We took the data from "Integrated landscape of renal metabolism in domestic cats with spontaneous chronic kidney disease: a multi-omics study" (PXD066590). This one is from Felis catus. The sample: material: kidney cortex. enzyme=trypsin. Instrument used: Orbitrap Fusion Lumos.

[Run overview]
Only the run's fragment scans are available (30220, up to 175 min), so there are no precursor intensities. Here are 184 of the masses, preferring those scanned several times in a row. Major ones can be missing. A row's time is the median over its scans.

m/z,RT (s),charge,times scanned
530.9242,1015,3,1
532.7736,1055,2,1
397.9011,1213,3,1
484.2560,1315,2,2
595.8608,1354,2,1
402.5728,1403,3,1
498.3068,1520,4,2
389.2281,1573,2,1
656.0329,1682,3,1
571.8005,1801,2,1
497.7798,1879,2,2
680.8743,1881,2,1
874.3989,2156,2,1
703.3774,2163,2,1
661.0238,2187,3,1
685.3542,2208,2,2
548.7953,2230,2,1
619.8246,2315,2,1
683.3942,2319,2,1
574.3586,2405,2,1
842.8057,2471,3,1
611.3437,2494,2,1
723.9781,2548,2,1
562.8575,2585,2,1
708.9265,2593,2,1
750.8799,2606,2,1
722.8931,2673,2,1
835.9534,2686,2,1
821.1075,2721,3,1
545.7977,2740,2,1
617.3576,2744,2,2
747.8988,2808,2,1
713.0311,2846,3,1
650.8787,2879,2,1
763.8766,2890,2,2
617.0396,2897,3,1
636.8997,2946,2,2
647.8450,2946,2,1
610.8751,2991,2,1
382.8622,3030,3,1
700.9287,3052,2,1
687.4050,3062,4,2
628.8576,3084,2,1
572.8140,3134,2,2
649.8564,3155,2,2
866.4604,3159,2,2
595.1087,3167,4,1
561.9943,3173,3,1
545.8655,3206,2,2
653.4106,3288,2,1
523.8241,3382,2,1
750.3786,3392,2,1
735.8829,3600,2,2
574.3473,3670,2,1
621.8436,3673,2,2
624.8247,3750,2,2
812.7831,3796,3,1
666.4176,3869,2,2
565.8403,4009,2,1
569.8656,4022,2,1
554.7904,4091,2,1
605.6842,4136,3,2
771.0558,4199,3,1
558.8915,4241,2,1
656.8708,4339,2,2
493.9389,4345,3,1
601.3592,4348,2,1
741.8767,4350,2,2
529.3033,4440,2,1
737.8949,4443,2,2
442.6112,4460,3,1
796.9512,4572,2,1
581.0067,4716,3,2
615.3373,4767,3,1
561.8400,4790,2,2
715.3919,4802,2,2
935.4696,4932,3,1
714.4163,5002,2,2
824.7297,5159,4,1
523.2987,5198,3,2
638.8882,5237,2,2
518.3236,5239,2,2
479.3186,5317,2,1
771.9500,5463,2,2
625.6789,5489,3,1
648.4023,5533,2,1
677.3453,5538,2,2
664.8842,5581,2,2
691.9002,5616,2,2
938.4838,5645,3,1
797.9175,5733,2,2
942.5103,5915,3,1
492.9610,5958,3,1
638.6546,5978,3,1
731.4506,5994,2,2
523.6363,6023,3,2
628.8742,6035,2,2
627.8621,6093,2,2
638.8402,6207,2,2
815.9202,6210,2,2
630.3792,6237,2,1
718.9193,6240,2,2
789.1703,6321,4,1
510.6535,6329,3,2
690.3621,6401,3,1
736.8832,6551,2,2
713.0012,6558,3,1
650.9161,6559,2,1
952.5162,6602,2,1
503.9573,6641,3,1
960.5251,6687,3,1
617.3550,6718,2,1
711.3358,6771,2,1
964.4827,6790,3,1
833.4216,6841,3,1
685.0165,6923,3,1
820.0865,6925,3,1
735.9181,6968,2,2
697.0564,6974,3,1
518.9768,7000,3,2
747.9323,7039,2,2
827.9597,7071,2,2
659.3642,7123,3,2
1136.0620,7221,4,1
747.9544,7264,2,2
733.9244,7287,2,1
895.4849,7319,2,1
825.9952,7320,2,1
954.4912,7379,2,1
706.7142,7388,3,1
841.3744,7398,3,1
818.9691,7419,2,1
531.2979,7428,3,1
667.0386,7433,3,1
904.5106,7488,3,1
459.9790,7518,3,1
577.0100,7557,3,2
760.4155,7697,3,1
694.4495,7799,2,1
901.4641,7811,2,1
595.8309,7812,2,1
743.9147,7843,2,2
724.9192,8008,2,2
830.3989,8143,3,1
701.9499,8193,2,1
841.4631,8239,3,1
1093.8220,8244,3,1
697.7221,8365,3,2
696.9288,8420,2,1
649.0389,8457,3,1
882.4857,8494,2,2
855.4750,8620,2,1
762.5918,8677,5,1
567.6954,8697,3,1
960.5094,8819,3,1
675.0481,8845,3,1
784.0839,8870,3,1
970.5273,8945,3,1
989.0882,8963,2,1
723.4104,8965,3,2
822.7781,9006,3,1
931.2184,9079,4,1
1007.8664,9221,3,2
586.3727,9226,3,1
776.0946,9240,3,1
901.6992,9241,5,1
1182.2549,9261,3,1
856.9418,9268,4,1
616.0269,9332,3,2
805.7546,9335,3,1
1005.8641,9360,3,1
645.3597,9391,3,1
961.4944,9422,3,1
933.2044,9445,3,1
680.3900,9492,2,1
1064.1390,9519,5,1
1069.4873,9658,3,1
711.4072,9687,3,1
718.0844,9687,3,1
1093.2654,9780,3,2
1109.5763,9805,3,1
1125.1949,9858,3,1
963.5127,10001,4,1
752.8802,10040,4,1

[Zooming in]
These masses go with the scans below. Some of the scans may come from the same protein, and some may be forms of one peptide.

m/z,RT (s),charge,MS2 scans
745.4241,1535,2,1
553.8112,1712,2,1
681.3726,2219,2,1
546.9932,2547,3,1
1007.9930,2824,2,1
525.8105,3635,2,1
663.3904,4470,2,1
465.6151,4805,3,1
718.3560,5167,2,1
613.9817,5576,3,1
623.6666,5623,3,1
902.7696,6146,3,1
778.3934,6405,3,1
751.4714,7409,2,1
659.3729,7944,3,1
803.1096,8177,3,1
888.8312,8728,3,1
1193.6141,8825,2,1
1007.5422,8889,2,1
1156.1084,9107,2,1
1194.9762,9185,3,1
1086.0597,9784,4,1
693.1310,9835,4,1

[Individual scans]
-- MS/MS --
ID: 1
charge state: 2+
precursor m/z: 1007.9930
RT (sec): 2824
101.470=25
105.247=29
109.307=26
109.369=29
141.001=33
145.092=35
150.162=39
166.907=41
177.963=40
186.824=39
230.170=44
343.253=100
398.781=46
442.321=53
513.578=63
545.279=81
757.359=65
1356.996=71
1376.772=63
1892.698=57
Peptide call: (tmt)-LVAGEMGQNEPDQGGQR
Match probability: 90%
From: Ketoreductase domain-containing protein (HSD17B10, A0ABI7W894)
Peak assignments:
545.279 y5+
757.359 y7+
343.253 b1+
442.321 b2+
230.170 tag ion

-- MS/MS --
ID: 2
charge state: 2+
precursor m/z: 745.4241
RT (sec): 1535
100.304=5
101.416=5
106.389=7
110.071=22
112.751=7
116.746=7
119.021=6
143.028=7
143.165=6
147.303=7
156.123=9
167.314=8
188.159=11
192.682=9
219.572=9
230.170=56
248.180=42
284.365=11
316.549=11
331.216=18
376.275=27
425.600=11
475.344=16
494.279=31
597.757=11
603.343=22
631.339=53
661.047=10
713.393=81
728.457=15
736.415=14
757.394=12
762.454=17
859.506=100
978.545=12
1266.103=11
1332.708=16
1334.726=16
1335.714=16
Peptide call: (tmt)-TYHPGETVK(tmt)
Match probability: 99%
From: C4a anaphylatoxin (A0ABI7YU38)
Peak assignments:
376.275 y1+
475.344 y2+
762.454 y5+
859.506 y6+
331.216 b1+
494.279 b2+
631.339 b3+
603.343 a3+
736.415 p-H2O++
110.071 H immonium
230.170 tag ion

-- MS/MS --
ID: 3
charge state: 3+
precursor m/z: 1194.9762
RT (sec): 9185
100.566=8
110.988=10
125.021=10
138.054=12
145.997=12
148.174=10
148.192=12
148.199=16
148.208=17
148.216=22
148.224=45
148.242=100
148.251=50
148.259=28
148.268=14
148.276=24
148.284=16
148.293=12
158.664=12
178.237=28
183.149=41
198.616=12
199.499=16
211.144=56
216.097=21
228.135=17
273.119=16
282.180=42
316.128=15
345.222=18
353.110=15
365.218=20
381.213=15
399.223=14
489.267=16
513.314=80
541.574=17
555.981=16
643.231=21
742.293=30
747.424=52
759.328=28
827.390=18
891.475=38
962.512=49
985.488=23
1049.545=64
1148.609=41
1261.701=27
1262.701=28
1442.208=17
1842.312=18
Peptide call: NTDGSGQVIIPIATSPTISEVQLLVSAGSPHPAIGR
Match probability: 90%
From: C4a anaphylatoxin (A0ABI7YU38)
Peak assignments:
345.222 y3+
513.314 y5+
747.424 y7+
891.475 y9+
962.512 y10+
1049.545 y11+
1148.609 y12+
1261.701 y13+
216.097 b2+
759.328 b8+
985.488 b10+
643.231 b7-NH3+
742.293 b8-NH3+
273.119 SGQ internal
282.180 PIA internal
399.223 SPTI internal
1262.701 y13+ M+1

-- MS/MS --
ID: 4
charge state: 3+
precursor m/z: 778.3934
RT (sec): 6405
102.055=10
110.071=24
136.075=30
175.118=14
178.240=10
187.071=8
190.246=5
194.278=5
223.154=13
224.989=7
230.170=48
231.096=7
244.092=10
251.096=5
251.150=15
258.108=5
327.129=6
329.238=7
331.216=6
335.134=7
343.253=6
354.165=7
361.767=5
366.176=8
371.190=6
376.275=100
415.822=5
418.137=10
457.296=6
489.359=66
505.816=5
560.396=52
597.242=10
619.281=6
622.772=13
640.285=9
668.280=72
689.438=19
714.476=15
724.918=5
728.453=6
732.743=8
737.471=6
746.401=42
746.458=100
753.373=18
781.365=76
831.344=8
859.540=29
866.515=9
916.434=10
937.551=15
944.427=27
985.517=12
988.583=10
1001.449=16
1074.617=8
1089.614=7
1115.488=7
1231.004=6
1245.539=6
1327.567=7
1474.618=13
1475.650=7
Peptide call: HIDC(cam)AAIYGNETEIGEALK(tmt)
Match probability: 99%
From: Aldo-keto reductase family 1 member A1 (AKR1A1, A0ABI8A0B5)
Peak assignments:
376.275 y1+
489.359 y2+
560.396 y3+
689.438 y4+
746.458 y5+
859.540 y6+
988.583 y7+
251.150 b2+
366.176 b3+
597.242 b5+
668.280 b6+
781.365 b7+
944.427 b8+
1001.449 b9+
1115.488 b10+
622.772 b11++
1474.618 b13+
728.453 y5-H2O+
1327.567 b12-H2O+
223.154 a2+
640.285 a6+
753.373 a7+
916.434 a8+
187.071 GE internal
231.096 ET internal
244.092 NE internal
258.108 GEA internal
335.134 YGN internal
371.190 IGEA internal
418.137 DC(cam)AA internal
102.055 E immonium
110.071 H immonium
136.075 Y immonium
230.170 tag ion

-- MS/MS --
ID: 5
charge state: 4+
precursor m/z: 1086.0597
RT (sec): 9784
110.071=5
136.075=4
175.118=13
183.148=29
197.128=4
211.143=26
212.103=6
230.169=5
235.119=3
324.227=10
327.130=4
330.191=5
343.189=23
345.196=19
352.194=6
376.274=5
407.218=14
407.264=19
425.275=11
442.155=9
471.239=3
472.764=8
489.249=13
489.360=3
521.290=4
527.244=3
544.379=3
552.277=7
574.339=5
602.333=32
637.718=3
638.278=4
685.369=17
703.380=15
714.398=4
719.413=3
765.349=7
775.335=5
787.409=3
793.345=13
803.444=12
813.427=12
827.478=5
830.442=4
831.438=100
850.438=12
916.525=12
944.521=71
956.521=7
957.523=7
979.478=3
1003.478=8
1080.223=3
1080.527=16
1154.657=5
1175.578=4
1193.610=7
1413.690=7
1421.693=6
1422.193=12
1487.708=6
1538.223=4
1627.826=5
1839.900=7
Peptide call: (tmt)-N(deam)GSITQIPILTMPNDDITHPIPDLTGYITEGQIYVDR
Match probability: 90%
From: V-type proton ATPase subunit B, brain isoform (PGM1, A0ABI7ZMF7)
Peak assignments:
175.118 y1+
552.277 y4+
850.438 y7+
979.478 y8+
1080.527 y9+
1193.610 y10+
1413.690 y12+
1627.826 y14+
1839.900 y16+
1421.693 y25++
345.196 b1+
489.249 b3+
602.333 b4+
703.380 b5+
831.438 b6+
944.521 b7+
1154.657 b9+
471.239 b3-H2O+
685.369 b5-H2O+
813.427 b6-H2O+
574.339 a4+
803.444 a6+
916.525 a7+
183.148 IP-CO internal
211.143 IP internal
212.103 PN internal
235.119 HP internal
324.227 IPI internal
327.130 PND internal
352.194 ITH internal
425.275 PILT internal
442.155 PNDD internal
110.071 H immonium
136.075 Y immonium
230.169 tag ion
1422.193 y25++ M+1

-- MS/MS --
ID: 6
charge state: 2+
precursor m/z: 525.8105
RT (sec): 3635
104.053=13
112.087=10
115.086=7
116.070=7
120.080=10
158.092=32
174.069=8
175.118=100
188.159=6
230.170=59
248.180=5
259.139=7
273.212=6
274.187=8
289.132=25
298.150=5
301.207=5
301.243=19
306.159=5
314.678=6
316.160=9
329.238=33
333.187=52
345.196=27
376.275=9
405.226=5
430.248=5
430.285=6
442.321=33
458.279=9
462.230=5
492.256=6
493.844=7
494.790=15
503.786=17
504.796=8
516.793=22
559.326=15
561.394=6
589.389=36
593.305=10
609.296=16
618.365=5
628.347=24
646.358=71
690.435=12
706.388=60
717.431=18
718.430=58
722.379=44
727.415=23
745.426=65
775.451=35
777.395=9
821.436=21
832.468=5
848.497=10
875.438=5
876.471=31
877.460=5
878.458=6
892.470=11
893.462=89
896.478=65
Peptide call: (tmt)-VLFEGTR
Match probability: 99%
From: Choline dehydrogenase (CHDH, A0ABI7ZAN6)
Peak assignments:
175.118 y1+
333.187 y3+
462.230 y4+
609.296 y5+
722.379 y6+
329.238 b1+
442.321 b2+
589.389 b3+
718.430 b4+
775.451 b5+
158.092 y1-NH3+
259.139 y2-NH3+
316.160 y3-NH3+
301.243 a1+
561.394 a3+
690.435 a4+
112.087 R-NH3 immonium
120.080 F immonium
230.170 tag ion
Probably mixed in: (tmt)-DLTSVMR [z=2] - y2+ 306.159, y3+ 405.226, b2+ 458.279, y4+ 492.256, b3+ 559.326, y5+ 593.305, b4+ 646.358, y6+ 706.388, b5+ 745.426, b6+ 876.471

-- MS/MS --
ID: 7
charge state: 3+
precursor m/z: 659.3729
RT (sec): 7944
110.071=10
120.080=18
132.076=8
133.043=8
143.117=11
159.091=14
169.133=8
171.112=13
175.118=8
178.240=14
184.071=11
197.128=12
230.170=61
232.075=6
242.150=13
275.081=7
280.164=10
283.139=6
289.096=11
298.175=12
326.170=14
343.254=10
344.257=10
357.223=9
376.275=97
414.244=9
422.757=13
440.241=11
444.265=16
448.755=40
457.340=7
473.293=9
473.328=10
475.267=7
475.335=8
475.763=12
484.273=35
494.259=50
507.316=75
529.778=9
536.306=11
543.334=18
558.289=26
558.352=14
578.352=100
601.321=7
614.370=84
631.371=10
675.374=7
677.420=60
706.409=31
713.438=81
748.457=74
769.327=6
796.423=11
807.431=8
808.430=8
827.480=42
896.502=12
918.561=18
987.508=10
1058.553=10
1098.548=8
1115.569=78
Peptide call: (tmt)-VDVAVNC(cam)AGIAVAMK(tmt)
Match probability: 99%
From: Ketoreductase domain-containing protein (HSD17B10, A0ABI7W894)
Peak assignments:
376.275 y1+
507.316 y2+
578.352 y3+
677.420 y4+
748.457 y5+
918.561 y7+
444.265 b2+
543.334 b3+
614.370 b4+
713.438 b5+
827.480 b6+
987.508 b7+
1058.553 b8+
1115.569 b9+
422.757 y6-NH3++
1098.548 b9-NH3+
143.117 VA-CO internal
171.112 VA internal
232.075 C(cam)A internal
242.150 AGI internal
275.081 NC(cam) internal
289.096 C(cam)AG internal
133.043 C(cam) immonium
230.170 tag ion

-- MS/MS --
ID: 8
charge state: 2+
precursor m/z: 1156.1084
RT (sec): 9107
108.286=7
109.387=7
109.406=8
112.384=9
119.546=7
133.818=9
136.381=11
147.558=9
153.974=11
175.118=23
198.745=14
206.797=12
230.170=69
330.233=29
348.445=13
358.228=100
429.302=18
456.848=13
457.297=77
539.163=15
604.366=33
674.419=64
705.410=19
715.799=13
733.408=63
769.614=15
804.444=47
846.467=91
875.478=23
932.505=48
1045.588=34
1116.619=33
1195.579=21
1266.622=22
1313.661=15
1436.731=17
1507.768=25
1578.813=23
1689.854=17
Peptide call: (tmt)-QVFEAAGLAFSDGDVLTSVR
Match probability: 99%
From: C4a anaphylatoxin (A0ABI7YU38)
Peak assignments:
175.118 y1+
674.419 y6+
846.467 y8+
1195.579 y11+
1266.622 y12+
1436.731 y14+
1507.768 y15+
1578.813 y16+
358.228 b1+
457.297 b2+
604.366 b3+
733.408 b4+
804.444 b5+
875.478 b6+
932.505 b7+
1045.588 b8+
1116.619 b9+
1689.854 y17-H2O+
330.233 a1+
429.302 a2+
705.410 a4+
230.170 tag ion

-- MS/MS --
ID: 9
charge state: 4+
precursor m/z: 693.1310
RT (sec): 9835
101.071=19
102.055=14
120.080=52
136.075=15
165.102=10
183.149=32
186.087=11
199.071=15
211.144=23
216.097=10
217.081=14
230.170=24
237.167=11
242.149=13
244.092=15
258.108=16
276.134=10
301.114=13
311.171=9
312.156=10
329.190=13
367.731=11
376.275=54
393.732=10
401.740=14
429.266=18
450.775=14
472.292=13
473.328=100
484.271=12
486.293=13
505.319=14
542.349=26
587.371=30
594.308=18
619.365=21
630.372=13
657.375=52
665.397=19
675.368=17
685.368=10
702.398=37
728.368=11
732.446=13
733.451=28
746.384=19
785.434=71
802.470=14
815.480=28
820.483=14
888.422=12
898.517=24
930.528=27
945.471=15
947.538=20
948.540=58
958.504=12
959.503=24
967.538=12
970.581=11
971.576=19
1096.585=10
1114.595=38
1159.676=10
Peptide call: (tmt)-QALDQLSEIGQDVSQLLDNPK(tmt)
Match probability: 99%
From: Utrophin (UTRN, A0ABI7X2K6)
Peak assignments:
376.275 y1+
473.328 y2+
237.167 y2++
587.371 y3+
702.398 y4+
815.480 y5+
429.266 b2+
542.349 b3+
657.375 b4+
785.434 b5+
898.517 b6+
1114.595 b8+
685.368 y4-NH3+
967.538 b7-H2O+
1096.585 b8-H2O+
301.114 GQD internal
101.071 Q immonium
102.055 E immonium
230.170 tag ion

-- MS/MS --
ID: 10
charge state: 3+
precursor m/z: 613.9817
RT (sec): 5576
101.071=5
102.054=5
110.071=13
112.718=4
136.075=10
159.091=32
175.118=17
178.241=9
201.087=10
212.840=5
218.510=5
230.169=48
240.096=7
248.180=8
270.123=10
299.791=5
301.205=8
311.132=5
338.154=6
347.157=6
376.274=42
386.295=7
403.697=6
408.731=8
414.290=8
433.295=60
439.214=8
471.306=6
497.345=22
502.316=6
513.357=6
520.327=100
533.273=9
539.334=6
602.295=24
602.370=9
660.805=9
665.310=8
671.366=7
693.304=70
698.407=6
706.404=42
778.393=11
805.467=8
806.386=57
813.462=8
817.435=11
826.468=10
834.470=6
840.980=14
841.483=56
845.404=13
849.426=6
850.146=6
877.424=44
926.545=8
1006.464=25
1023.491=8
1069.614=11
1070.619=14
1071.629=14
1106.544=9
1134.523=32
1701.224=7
Peptide call: (tmt)-DTSC(cam)LAEQWSGK(tmt)
Match probability: 99%
From: Protein canopy homolog 3 (CNPY3, A0ABI8AFZ5)
Peak assignments:
376.274 y1+
433.295 y2+
520.327 y3+
706.404 y4+
834.470 y5+
533.273 b3+
693.304 b4+
806.386 b5+
877.424 b6+
1006.464 b7+
1134.523 b8+
502.316 y3-H2O+
817.435 y5-NH3+
408.731 y5-H2O++
665.310 a4+
778.393 a5+
849.426 a6+
201.087 AE internal
101.071 Q immonium
102.054 E immonium
159.091 W immonium
230.169 tag ion

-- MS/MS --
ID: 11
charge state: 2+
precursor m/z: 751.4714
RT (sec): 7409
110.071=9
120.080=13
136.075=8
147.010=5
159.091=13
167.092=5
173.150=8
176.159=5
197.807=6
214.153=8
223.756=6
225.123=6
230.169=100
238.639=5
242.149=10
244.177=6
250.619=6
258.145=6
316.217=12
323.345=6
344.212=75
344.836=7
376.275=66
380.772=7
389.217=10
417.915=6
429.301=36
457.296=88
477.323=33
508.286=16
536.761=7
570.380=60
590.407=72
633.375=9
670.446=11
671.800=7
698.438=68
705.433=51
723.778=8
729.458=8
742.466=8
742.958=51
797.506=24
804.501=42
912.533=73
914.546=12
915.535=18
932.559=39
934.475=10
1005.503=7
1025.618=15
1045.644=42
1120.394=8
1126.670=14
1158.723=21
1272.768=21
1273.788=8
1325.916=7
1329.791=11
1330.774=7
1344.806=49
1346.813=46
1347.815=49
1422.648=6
Peptide call: (tmt)-NLLQVDLTK(tmt)
Match probability: 99%
From: cAMP-dependent protein kinase catalytic subunit alpha (PRKACA, A0ABI8AT58)
Peak assignments:
376.275 y1+
477.323 y2+
590.407 y3+
705.433 y4+
804.501 y5+
932.559 y6+
1045.644 y7+
1158.723 y8+
344.212 b1+
457.296 b2+
570.380 b3+
698.438 b4+
797.506 b5+
912.533 b6+
1025.618 b7+
1126.670 b8+
914.546 y6-H2O+
915.535 y6-NH3+
316.217 a1+
429.301 a2+
670.446 a4+
742.466 p-H2O++
742.958 p-NH3++
214.153 LQ-CO internal
242.149 LQ internal
230.169 tag ion

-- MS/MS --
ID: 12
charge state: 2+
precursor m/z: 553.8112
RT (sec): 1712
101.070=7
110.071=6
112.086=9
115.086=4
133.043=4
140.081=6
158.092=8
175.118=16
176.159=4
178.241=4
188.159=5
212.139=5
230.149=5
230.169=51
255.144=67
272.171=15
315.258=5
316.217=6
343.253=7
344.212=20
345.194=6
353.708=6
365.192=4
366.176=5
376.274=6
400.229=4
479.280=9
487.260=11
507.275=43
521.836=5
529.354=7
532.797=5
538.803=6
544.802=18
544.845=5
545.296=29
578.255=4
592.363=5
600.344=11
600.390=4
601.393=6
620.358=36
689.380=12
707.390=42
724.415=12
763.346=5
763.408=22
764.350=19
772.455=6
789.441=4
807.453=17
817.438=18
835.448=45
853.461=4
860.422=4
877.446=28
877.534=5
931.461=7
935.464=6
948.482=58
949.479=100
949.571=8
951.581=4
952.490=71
Peptide call: (tmt)-NYLSQPR
Match probability: 99%
From: V-type proton ATPase subunit B, brain isoform (PGM1, A0ABI7ZMF7)
Peak assignments:
175.118 y1+
272.171 y2+
400.229 y3+
487.260 y4+
600.344 y5+
763.408 y6+
344.212 b1+
507.275 b2+
620.358 b3+
707.390 b4+
835.448 b5+
158.092 y1-NH3+
255.144 y2-NH3+
689.380 b4-H2O+
817.438 b5-H2O+
316.217 a1+
479.280 a2+
592.363 a3+
807.453 a5+
544.802 p-H2O++
545.296 p-NH3++
101.070 Q immonium
112.086 R-NH3 immonium
230.169 tag ion

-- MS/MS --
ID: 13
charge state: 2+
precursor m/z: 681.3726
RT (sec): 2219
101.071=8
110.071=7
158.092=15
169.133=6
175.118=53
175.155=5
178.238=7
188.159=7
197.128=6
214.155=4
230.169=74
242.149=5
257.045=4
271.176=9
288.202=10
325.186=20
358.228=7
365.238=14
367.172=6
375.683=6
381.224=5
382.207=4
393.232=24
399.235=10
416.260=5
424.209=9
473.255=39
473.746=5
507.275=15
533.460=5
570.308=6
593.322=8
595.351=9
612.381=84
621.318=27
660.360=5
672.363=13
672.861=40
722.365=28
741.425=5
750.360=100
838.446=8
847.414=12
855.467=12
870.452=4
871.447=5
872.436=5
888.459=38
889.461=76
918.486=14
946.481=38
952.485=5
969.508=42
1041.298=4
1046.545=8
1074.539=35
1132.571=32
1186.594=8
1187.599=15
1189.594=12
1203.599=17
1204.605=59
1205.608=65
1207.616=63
Peptide call: (tmt)-YNNEPVQIR
Match probability: 99%
From: Villin-1 (VIL1, A0ABI7YPH3)
Peak assignments:
175.118 y1+
288.202 y2+
416.260 y3+
612.381 y5+
741.425 y6+
855.467 y7+
969.508 y8+
393.232 b1+
507.275 b2+
621.318 b3+
750.360 b4+
847.414 b5+
946.481 b6+
1074.539 b7+
158.092 y1-NH3+
271.176 y2-NH3+
399.235 y3-NH3+
595.351 y5-NH3+
838.446 y7-NH3+
952.485 y8-NH3+
365.238 a1+
593.322 a3+
722.365 a4+
918.486 a6+
1046.545 a7+
672.363 p-H2O++
672.861 p-NH3++
169.133 PV-CO internal
197.128 PV internal
214.155 QI-CO internal
242.149 QI internal
325.186 PVQ internal
101.071 Q immonium
230.169 tag ion

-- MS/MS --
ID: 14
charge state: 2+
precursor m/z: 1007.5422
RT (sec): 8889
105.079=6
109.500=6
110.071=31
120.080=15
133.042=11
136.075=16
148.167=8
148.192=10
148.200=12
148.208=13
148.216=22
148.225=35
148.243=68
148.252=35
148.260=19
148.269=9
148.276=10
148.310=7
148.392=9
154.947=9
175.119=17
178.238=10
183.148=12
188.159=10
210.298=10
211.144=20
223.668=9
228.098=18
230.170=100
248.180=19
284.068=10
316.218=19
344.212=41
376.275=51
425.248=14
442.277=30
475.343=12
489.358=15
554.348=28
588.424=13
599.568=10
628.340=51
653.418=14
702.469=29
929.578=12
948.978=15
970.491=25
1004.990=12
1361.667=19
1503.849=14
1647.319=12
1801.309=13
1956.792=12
Peptide call: (tmt)-NPLVYLDVGADGEPLGR
Match probability: 99%
From: Peptidyl-prolyl cis-trans isomerase (PPIF, A0ABI7Z3F0)
Peak assignments:
175.119 y1+
442.277 y4+
628.340 y6+
970.491 y10+
1361.667 y13+
344.212 b1+
554.348 b3+
653.418 b4+
425.248 y4-NH3+
316.218 a1+
136.075 Y immonium
230.170 tag ion

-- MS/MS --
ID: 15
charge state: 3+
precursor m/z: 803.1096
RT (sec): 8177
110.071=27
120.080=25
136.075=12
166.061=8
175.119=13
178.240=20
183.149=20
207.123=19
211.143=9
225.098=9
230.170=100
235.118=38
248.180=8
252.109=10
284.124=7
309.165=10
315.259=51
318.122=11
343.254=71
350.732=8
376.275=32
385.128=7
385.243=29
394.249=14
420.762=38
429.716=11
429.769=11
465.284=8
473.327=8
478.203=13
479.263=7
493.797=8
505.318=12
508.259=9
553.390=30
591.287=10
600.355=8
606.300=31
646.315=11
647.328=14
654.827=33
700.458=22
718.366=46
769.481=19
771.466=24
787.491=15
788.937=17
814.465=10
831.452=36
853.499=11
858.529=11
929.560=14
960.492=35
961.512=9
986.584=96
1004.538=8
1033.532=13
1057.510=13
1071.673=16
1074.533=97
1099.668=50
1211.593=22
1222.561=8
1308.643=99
Peptide call: (tmt)-IPIFSAAGLPHNEIAAQIC(cam)R
Match probability: 99%
From: V-type proton ATPase subunit B, brain isoform (PGM1, A0ABI7ZMF7)
Peak assignments:
175.119 y1+
647.328 y5+
718.366 y6+
831.452 y7+
960.492 y8+
1074.533 y9+
1211.593 y10+
606.300 y10++
1308.643 y11+
654.827 y11++
343.254 b1+
553.390 b3+
700.458 b4+
787.491 b5+
858.529 b6+
929.560 b7+
986.584 b8+
1099.668 b9+
788.937 b13++
318.122 y2-NH3+
1057.510 y9-NH3+
646.315 y11-NH3++
769.481 b5-H2O+
315.259 a1+
1071.673 a9+
183.149 PI-CO internal
207.123 PH-CO internal
211.143 PI internal
235.118 PH internal
252.109 HN internal
478.203 PHNE internal
591.287 PHNEI internal
110.071 H immonium
120.080 F immonium
230.170 tag ion

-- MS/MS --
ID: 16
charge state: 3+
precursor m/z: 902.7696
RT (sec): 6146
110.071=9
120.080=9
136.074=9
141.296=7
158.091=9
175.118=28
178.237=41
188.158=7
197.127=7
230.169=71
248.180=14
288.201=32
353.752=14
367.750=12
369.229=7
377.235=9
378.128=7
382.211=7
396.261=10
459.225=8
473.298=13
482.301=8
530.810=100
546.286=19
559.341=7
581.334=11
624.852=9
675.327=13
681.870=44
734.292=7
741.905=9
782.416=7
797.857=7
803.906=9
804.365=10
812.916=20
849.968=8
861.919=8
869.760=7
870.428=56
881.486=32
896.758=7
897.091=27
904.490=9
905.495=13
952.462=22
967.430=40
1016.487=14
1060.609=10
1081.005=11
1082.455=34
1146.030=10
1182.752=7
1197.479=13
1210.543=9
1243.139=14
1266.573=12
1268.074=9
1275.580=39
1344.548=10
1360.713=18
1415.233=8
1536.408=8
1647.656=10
Peptide call: (tmt)-FK(tmt)GPGDTSNFDDYEEEEIR
Match probability: 99%
From: cAMP-dependent protein kinase catalytic subunit alpha (PRKACA, A0ABI8AT58)
Peak assignments:
175.118 y1+
288.201 y2+
546.286 y4+
675.327 y5+
804.365 y6+
967.430 y7+
1082.455 y8+
1197.479 y9+
1344.548 y10+
377.235 b1+
367.750 b2++
396.261 b3++
473.298 b5++
1060.609 b6+
530.810 b6++
581.334 b7++
624.852 b8++
681.870 b9++
812.916 b11++
870.428 b12++
1016.487 b14++
1081.005 b15++
1266.573 b18++
158.091 y1-NH3+
803.906 b11-H2O++
861.919 b12-NH3++
896.758 p-H2O+++
897.091 p-NH3+++
378.128 FDD internal
120.080 F immonium
136.074 Y immonium
230.169 tag ion

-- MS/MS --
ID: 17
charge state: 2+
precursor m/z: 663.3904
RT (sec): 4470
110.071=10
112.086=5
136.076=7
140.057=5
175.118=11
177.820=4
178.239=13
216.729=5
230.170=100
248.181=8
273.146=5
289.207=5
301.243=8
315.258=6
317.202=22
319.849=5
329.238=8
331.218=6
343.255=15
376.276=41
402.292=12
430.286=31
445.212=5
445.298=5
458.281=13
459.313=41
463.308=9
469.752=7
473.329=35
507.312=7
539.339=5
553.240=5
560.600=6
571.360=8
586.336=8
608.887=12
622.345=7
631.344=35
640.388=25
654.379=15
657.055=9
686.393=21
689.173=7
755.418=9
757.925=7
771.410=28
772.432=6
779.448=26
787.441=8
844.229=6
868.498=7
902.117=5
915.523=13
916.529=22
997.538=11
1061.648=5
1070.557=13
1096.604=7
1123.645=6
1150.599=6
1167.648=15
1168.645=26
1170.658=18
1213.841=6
Peptide call: (tmt)-VELDTYK(tmt)
Match probability: 99%
From: RUN and FYVE domain containing 1 (RUFY1, A0ABI7ZLQ9)
Peak assignments:
376.276 y1+
539.339 y2+
640.388 y3+
755.418 y4+
868.498 y5+
997.538 y6+
329.238 b1+
458.281 b2+
571.360 b3+
686.393 b4+
787.441 b5+
301.243 a1+
430.286 a2+
654.379 p-H2O++
136.076 Y immonium
230.170 tag ion

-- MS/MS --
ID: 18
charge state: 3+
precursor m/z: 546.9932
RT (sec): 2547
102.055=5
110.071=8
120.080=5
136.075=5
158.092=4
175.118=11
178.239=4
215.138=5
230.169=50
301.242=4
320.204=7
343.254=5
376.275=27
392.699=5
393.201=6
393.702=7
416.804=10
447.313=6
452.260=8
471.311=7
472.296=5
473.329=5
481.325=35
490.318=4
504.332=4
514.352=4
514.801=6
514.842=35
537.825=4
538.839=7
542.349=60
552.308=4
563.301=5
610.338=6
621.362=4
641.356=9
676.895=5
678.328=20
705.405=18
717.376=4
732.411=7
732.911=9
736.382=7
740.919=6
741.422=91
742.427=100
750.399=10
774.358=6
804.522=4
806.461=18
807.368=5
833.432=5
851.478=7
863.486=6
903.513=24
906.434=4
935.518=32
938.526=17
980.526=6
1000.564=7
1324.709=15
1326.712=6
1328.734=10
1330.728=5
Peptide call: (tmt)-GFEDEVK(tmt)K(tmt)
Match probability: 90%
From: Basic leucine zipper and W2 domains 1 (A0ABI7ZY11)
Peak assignments:
376.275 y1+
416.804 y3++
481.325 y4++
538.839 y5++
676.895 y7++
563.301 b3+
678.328 b4+
807.368 b5+
906.434 b6+
102.055 E immonium
120.080 F immonium
230.169 tag ion

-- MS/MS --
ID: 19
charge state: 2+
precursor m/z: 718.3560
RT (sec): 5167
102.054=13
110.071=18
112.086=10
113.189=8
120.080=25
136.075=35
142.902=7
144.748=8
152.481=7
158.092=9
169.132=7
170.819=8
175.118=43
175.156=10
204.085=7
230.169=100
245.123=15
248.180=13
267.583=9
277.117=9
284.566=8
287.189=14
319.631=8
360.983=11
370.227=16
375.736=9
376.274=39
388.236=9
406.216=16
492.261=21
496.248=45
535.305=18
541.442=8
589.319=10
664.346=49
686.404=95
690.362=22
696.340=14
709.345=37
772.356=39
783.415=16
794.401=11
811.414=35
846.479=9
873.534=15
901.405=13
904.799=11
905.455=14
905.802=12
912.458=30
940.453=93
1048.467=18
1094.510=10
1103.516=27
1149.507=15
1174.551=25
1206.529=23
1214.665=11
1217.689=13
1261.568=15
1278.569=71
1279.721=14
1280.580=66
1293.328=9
Peptide call: (tmt)-GTFEFEYASR
Match probability: 99%
From: Paraspeckle component 1 (PSPC1, A0ABI7ZLU1)
Peak assignments:
175.118 y1+
496.248 y4+
772.356 y6+
901.405 y7+
1048.467 y8+
1149.507 y9+
287.189 b1+
388.236 b2+
535.305 b3+
664.346 b4+
811.414 b5+
940.453 b6+
1103.516 b7+
1174.551 b8+
158.092 y1-NH3+
245.123 y2-NH3+
370.227 b2-H2O+
783.415 a5+
912.458 a6+
709.345 p-H2O++
277.117 FE internal
102.054 E immonium
112.086 R-NH3 immonium
120.080 F immonium
136.075 Y immonium
230.169 tag ion

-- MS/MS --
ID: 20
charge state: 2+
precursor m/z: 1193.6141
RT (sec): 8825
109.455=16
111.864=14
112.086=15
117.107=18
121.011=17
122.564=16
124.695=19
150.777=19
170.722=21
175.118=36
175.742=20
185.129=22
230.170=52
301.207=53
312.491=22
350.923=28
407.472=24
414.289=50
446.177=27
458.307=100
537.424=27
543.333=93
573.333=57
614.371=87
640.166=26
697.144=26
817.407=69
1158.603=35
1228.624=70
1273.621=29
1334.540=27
Peptide call: (tmt)-ALEALQEEDLIDEDDIAVR
Match probability: 99%
From: C4a anaphylatoxin (A0ABI7YU38)
Peak assignments:
175.118 y1+
458.307 y4+
573.333 y5+
817.407 y7+
1158.603 y10+
1273.621 y11+
301.207 b1+
414.289 b2+
543.333 b3+
614.371 b4+
1228.624 b9+
185.129 AL internal
112.086 R-NH3 immonium
230.170 tag ion

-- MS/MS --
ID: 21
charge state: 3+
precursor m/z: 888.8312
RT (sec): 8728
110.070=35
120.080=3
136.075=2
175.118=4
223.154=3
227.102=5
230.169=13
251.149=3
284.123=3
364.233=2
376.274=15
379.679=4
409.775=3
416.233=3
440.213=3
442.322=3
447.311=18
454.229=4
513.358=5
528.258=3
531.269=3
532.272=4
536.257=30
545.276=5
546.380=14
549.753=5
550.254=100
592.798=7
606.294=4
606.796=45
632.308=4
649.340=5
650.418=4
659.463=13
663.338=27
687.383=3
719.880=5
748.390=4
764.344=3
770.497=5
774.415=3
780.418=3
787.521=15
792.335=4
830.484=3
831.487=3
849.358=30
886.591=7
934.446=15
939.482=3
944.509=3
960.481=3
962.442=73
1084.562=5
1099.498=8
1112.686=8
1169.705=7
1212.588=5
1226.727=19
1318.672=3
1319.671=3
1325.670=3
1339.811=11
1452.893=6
Peptide call: (tmt)-DAESC(cam)GLHLLLGGPEVQLVAK(tmt)
Match probability: 99%
From: C4a anaphylatoxin (A0ABI7YU38)
Peak assignments:
376.274 y1+
447.311 y2+
546.380 y3+
659.463 y4+
787.521 y5+
886.591 y6+
1112.686 y8+
1169.705 y9+
1226.727 y10+
1339.811 y11+
1452.893 y12+
416.233 b2+
545.276 b3+
632.308 b4+
792.335 b5+
849.358 b6+
962.442 b7+
1099.498 b8+
550.254 b8++
1212.588 b9+
606.796 b9++
1325.670 b10+
663.338 b10++
719.880 b11++
748.390 b12++
939.482 b16++
770.497 y5-NH3+
764.344 a5+
934.446 a7+
223.154 LH-CO internal
227.102 PE internal
251.149 LH internal
284.123 GPE internal
364.233 LHL internal
454.229 PEVQ internal
110.070 H immonium
230.169 tag ion

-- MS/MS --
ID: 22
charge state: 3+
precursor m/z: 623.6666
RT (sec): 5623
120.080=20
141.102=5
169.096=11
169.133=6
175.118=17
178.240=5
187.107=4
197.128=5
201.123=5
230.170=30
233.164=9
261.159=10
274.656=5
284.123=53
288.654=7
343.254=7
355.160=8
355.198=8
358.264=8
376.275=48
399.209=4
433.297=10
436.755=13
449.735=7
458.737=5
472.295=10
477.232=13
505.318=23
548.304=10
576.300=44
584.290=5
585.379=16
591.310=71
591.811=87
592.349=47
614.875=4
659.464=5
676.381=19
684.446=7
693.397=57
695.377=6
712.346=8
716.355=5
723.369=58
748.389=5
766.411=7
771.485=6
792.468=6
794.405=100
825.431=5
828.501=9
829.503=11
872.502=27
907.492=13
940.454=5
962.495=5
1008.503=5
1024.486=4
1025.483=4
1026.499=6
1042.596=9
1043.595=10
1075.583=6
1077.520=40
Peptide call: (tmt)-SC(cam)VFAPADVTSEK(tmt)
Match probability: 99%
From: Ketoreductase domain-containing protein (HSD17B10, A0ABI7W894)
Peak assignments:
376.275 y1+
505.318 y2+
592.349 y3+
693.397 y4+
792.468 y5+
907.492 y6+
1075.583 y8+
477.232 b2+
576.300 b3+
723.369 b4+
794.405 b5+
962.495 b7+
1077.520 b8+
358.264 y1-H2O+
548.304 a3+
695.377 a4+
766.411 a5+
141.102 AP-CO internal
169.096 AP internal
201.123 VT internal
284.123 PAD internal
355.160 APAD internal
120.080 F immonium
230.170 tag ion

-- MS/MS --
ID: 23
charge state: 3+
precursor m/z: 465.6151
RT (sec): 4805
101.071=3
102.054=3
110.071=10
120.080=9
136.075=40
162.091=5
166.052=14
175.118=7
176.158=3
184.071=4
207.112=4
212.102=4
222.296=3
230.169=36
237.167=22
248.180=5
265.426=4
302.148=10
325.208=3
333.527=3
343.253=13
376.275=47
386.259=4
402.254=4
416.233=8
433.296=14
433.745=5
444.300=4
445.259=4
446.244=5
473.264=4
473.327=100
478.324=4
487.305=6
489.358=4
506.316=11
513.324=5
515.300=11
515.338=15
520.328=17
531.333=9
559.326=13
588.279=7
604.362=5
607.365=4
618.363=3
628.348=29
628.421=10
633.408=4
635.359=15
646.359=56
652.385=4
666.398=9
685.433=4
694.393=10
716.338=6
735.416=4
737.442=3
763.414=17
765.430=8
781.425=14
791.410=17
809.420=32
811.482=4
Peptide call: (tmt)-ESLSYIPK(tmt)
Match probability: 98%
From: Pleckstrin homology and RhoGEF domain containing G3 (PLEKHG3, A0ABI8A828)
Peak assignments:
376.275 y1+
473.327 y2+
237.167 y2++
446.244 b2+
559.326 b3+
646.359 b4+
809.420 b5+
628.348 b4-H2O+
791.410 b5-H2O+
531.333 a3+
618.363 a4+
781.425 a5+
102.054 E immonium
136.075 Y immonium
230.169 tag ion

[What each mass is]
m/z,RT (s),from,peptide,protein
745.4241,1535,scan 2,(tmt)-TYHPGETVK(tmt),C4a anaphylatoxin (A0ABI7YU38)
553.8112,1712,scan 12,(tmt)-NYLSQPR,PGM1
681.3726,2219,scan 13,(tmt)-YNNEPVQIR,VIL1
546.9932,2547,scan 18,(tmt)-GFEDEVK(tmt)K(tmt),Basic leucine zipper and W2 domains 1 (A0ABI7ZY11)
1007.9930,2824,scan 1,(tmt)-LVAGEMGQNEPDQGGQR,HSD17B10
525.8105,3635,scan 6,(tmt)-VLFEGTR,CHDH
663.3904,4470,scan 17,(tmt)-VELDTYK(tmt),RUFY1
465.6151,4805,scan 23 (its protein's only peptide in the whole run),(tmt)-ESLSYIPK(tmt),PLEKHG3 (rests on one peptide)
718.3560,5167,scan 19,(tmt)-GTFEFEYASR,PSPC1
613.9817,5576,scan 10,(tmt)-DTSC(cam)LAEQWSGK(tmt),CNPY3
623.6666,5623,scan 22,(tmt)-SC(cam)VFAPADVTSEK(tmt),HSD17B10
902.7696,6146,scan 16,(tmt)-FK(tmt)GPGDTSNFDDYEEEEIR,PRKACA
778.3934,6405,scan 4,HIDC(cam)AAIYGNETEIGEALK(tmt),AKR1A1
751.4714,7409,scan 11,(tmt)-NLLQVDLTK(tmt),PRKACA
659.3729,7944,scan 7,(tmt)-VDVAVNC(cam)AGIAVAMK(tmt),HSD17B10
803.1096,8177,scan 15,(tmt)-IPIFSAAGLPHNEIAAQIC(cam)R,PGM1
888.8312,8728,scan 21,(tmt)-DAESC(cam)GLHLLLGGPEVQLVAK(tmt),C4a anaphylatoxin (A0ABI7YU38)
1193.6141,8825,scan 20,(tmt)-ALEALQEEDLIDEDDIAVR,C4a anaphylatoxin (A0ABI7YU38)
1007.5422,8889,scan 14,(tmt)-NPLVYLDVGADGEPLGR,PPIF
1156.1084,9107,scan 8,(tmt)-QVFEAAGLAFSDGDVLTSVR,C4a anaphylatoxin (A0ABI7YU38)
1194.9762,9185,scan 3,NTDGSGQVIIPIATSPTISEVQLLVSAGSPHPAIGR,C4a anaphylatoxin (A0ABI7YU38)
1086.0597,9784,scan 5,(tmt)-N(deam)GSITQIPILTMPNDDITHPIPDLTGYITEGQIYVDR,PGM1
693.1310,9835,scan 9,(tmt)-QALDQLSEIGQDVSQLLDNPK(tmt),UTRN

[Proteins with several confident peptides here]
- Scans 1, 7 and 22: 3 peptides of Ketoreductase domain-containing protein (HSD17B10, A0ABI7W894). These scans cover residues 57-69, 85-99 and 131-147 of its 261 residues.
- Scans 2, 3, 8, 20 and 21: 5 peptides of C4a anaphylatoxin (A0ABI7YU38). These scans cover residues 198-218, 528-563, 684-692, 749-768 and 861-879 of its 1848 residues.
- Scans 5, 12 and 15: 3 peptides of V-type proton ATPase subunit B, brain isoform (PGM1, A0ABI7ZMF7). These scans cover residues 179-185, 347-366 and 503-539 of its 669 residues.
- Scans 11 and 16: 2 peptides of cAMP-dependent protein kinase catalytic subunit alpha (PRKACA, A0ABI8AT58). These scans cover residues 281-289 and 328-346 of its 360 residues.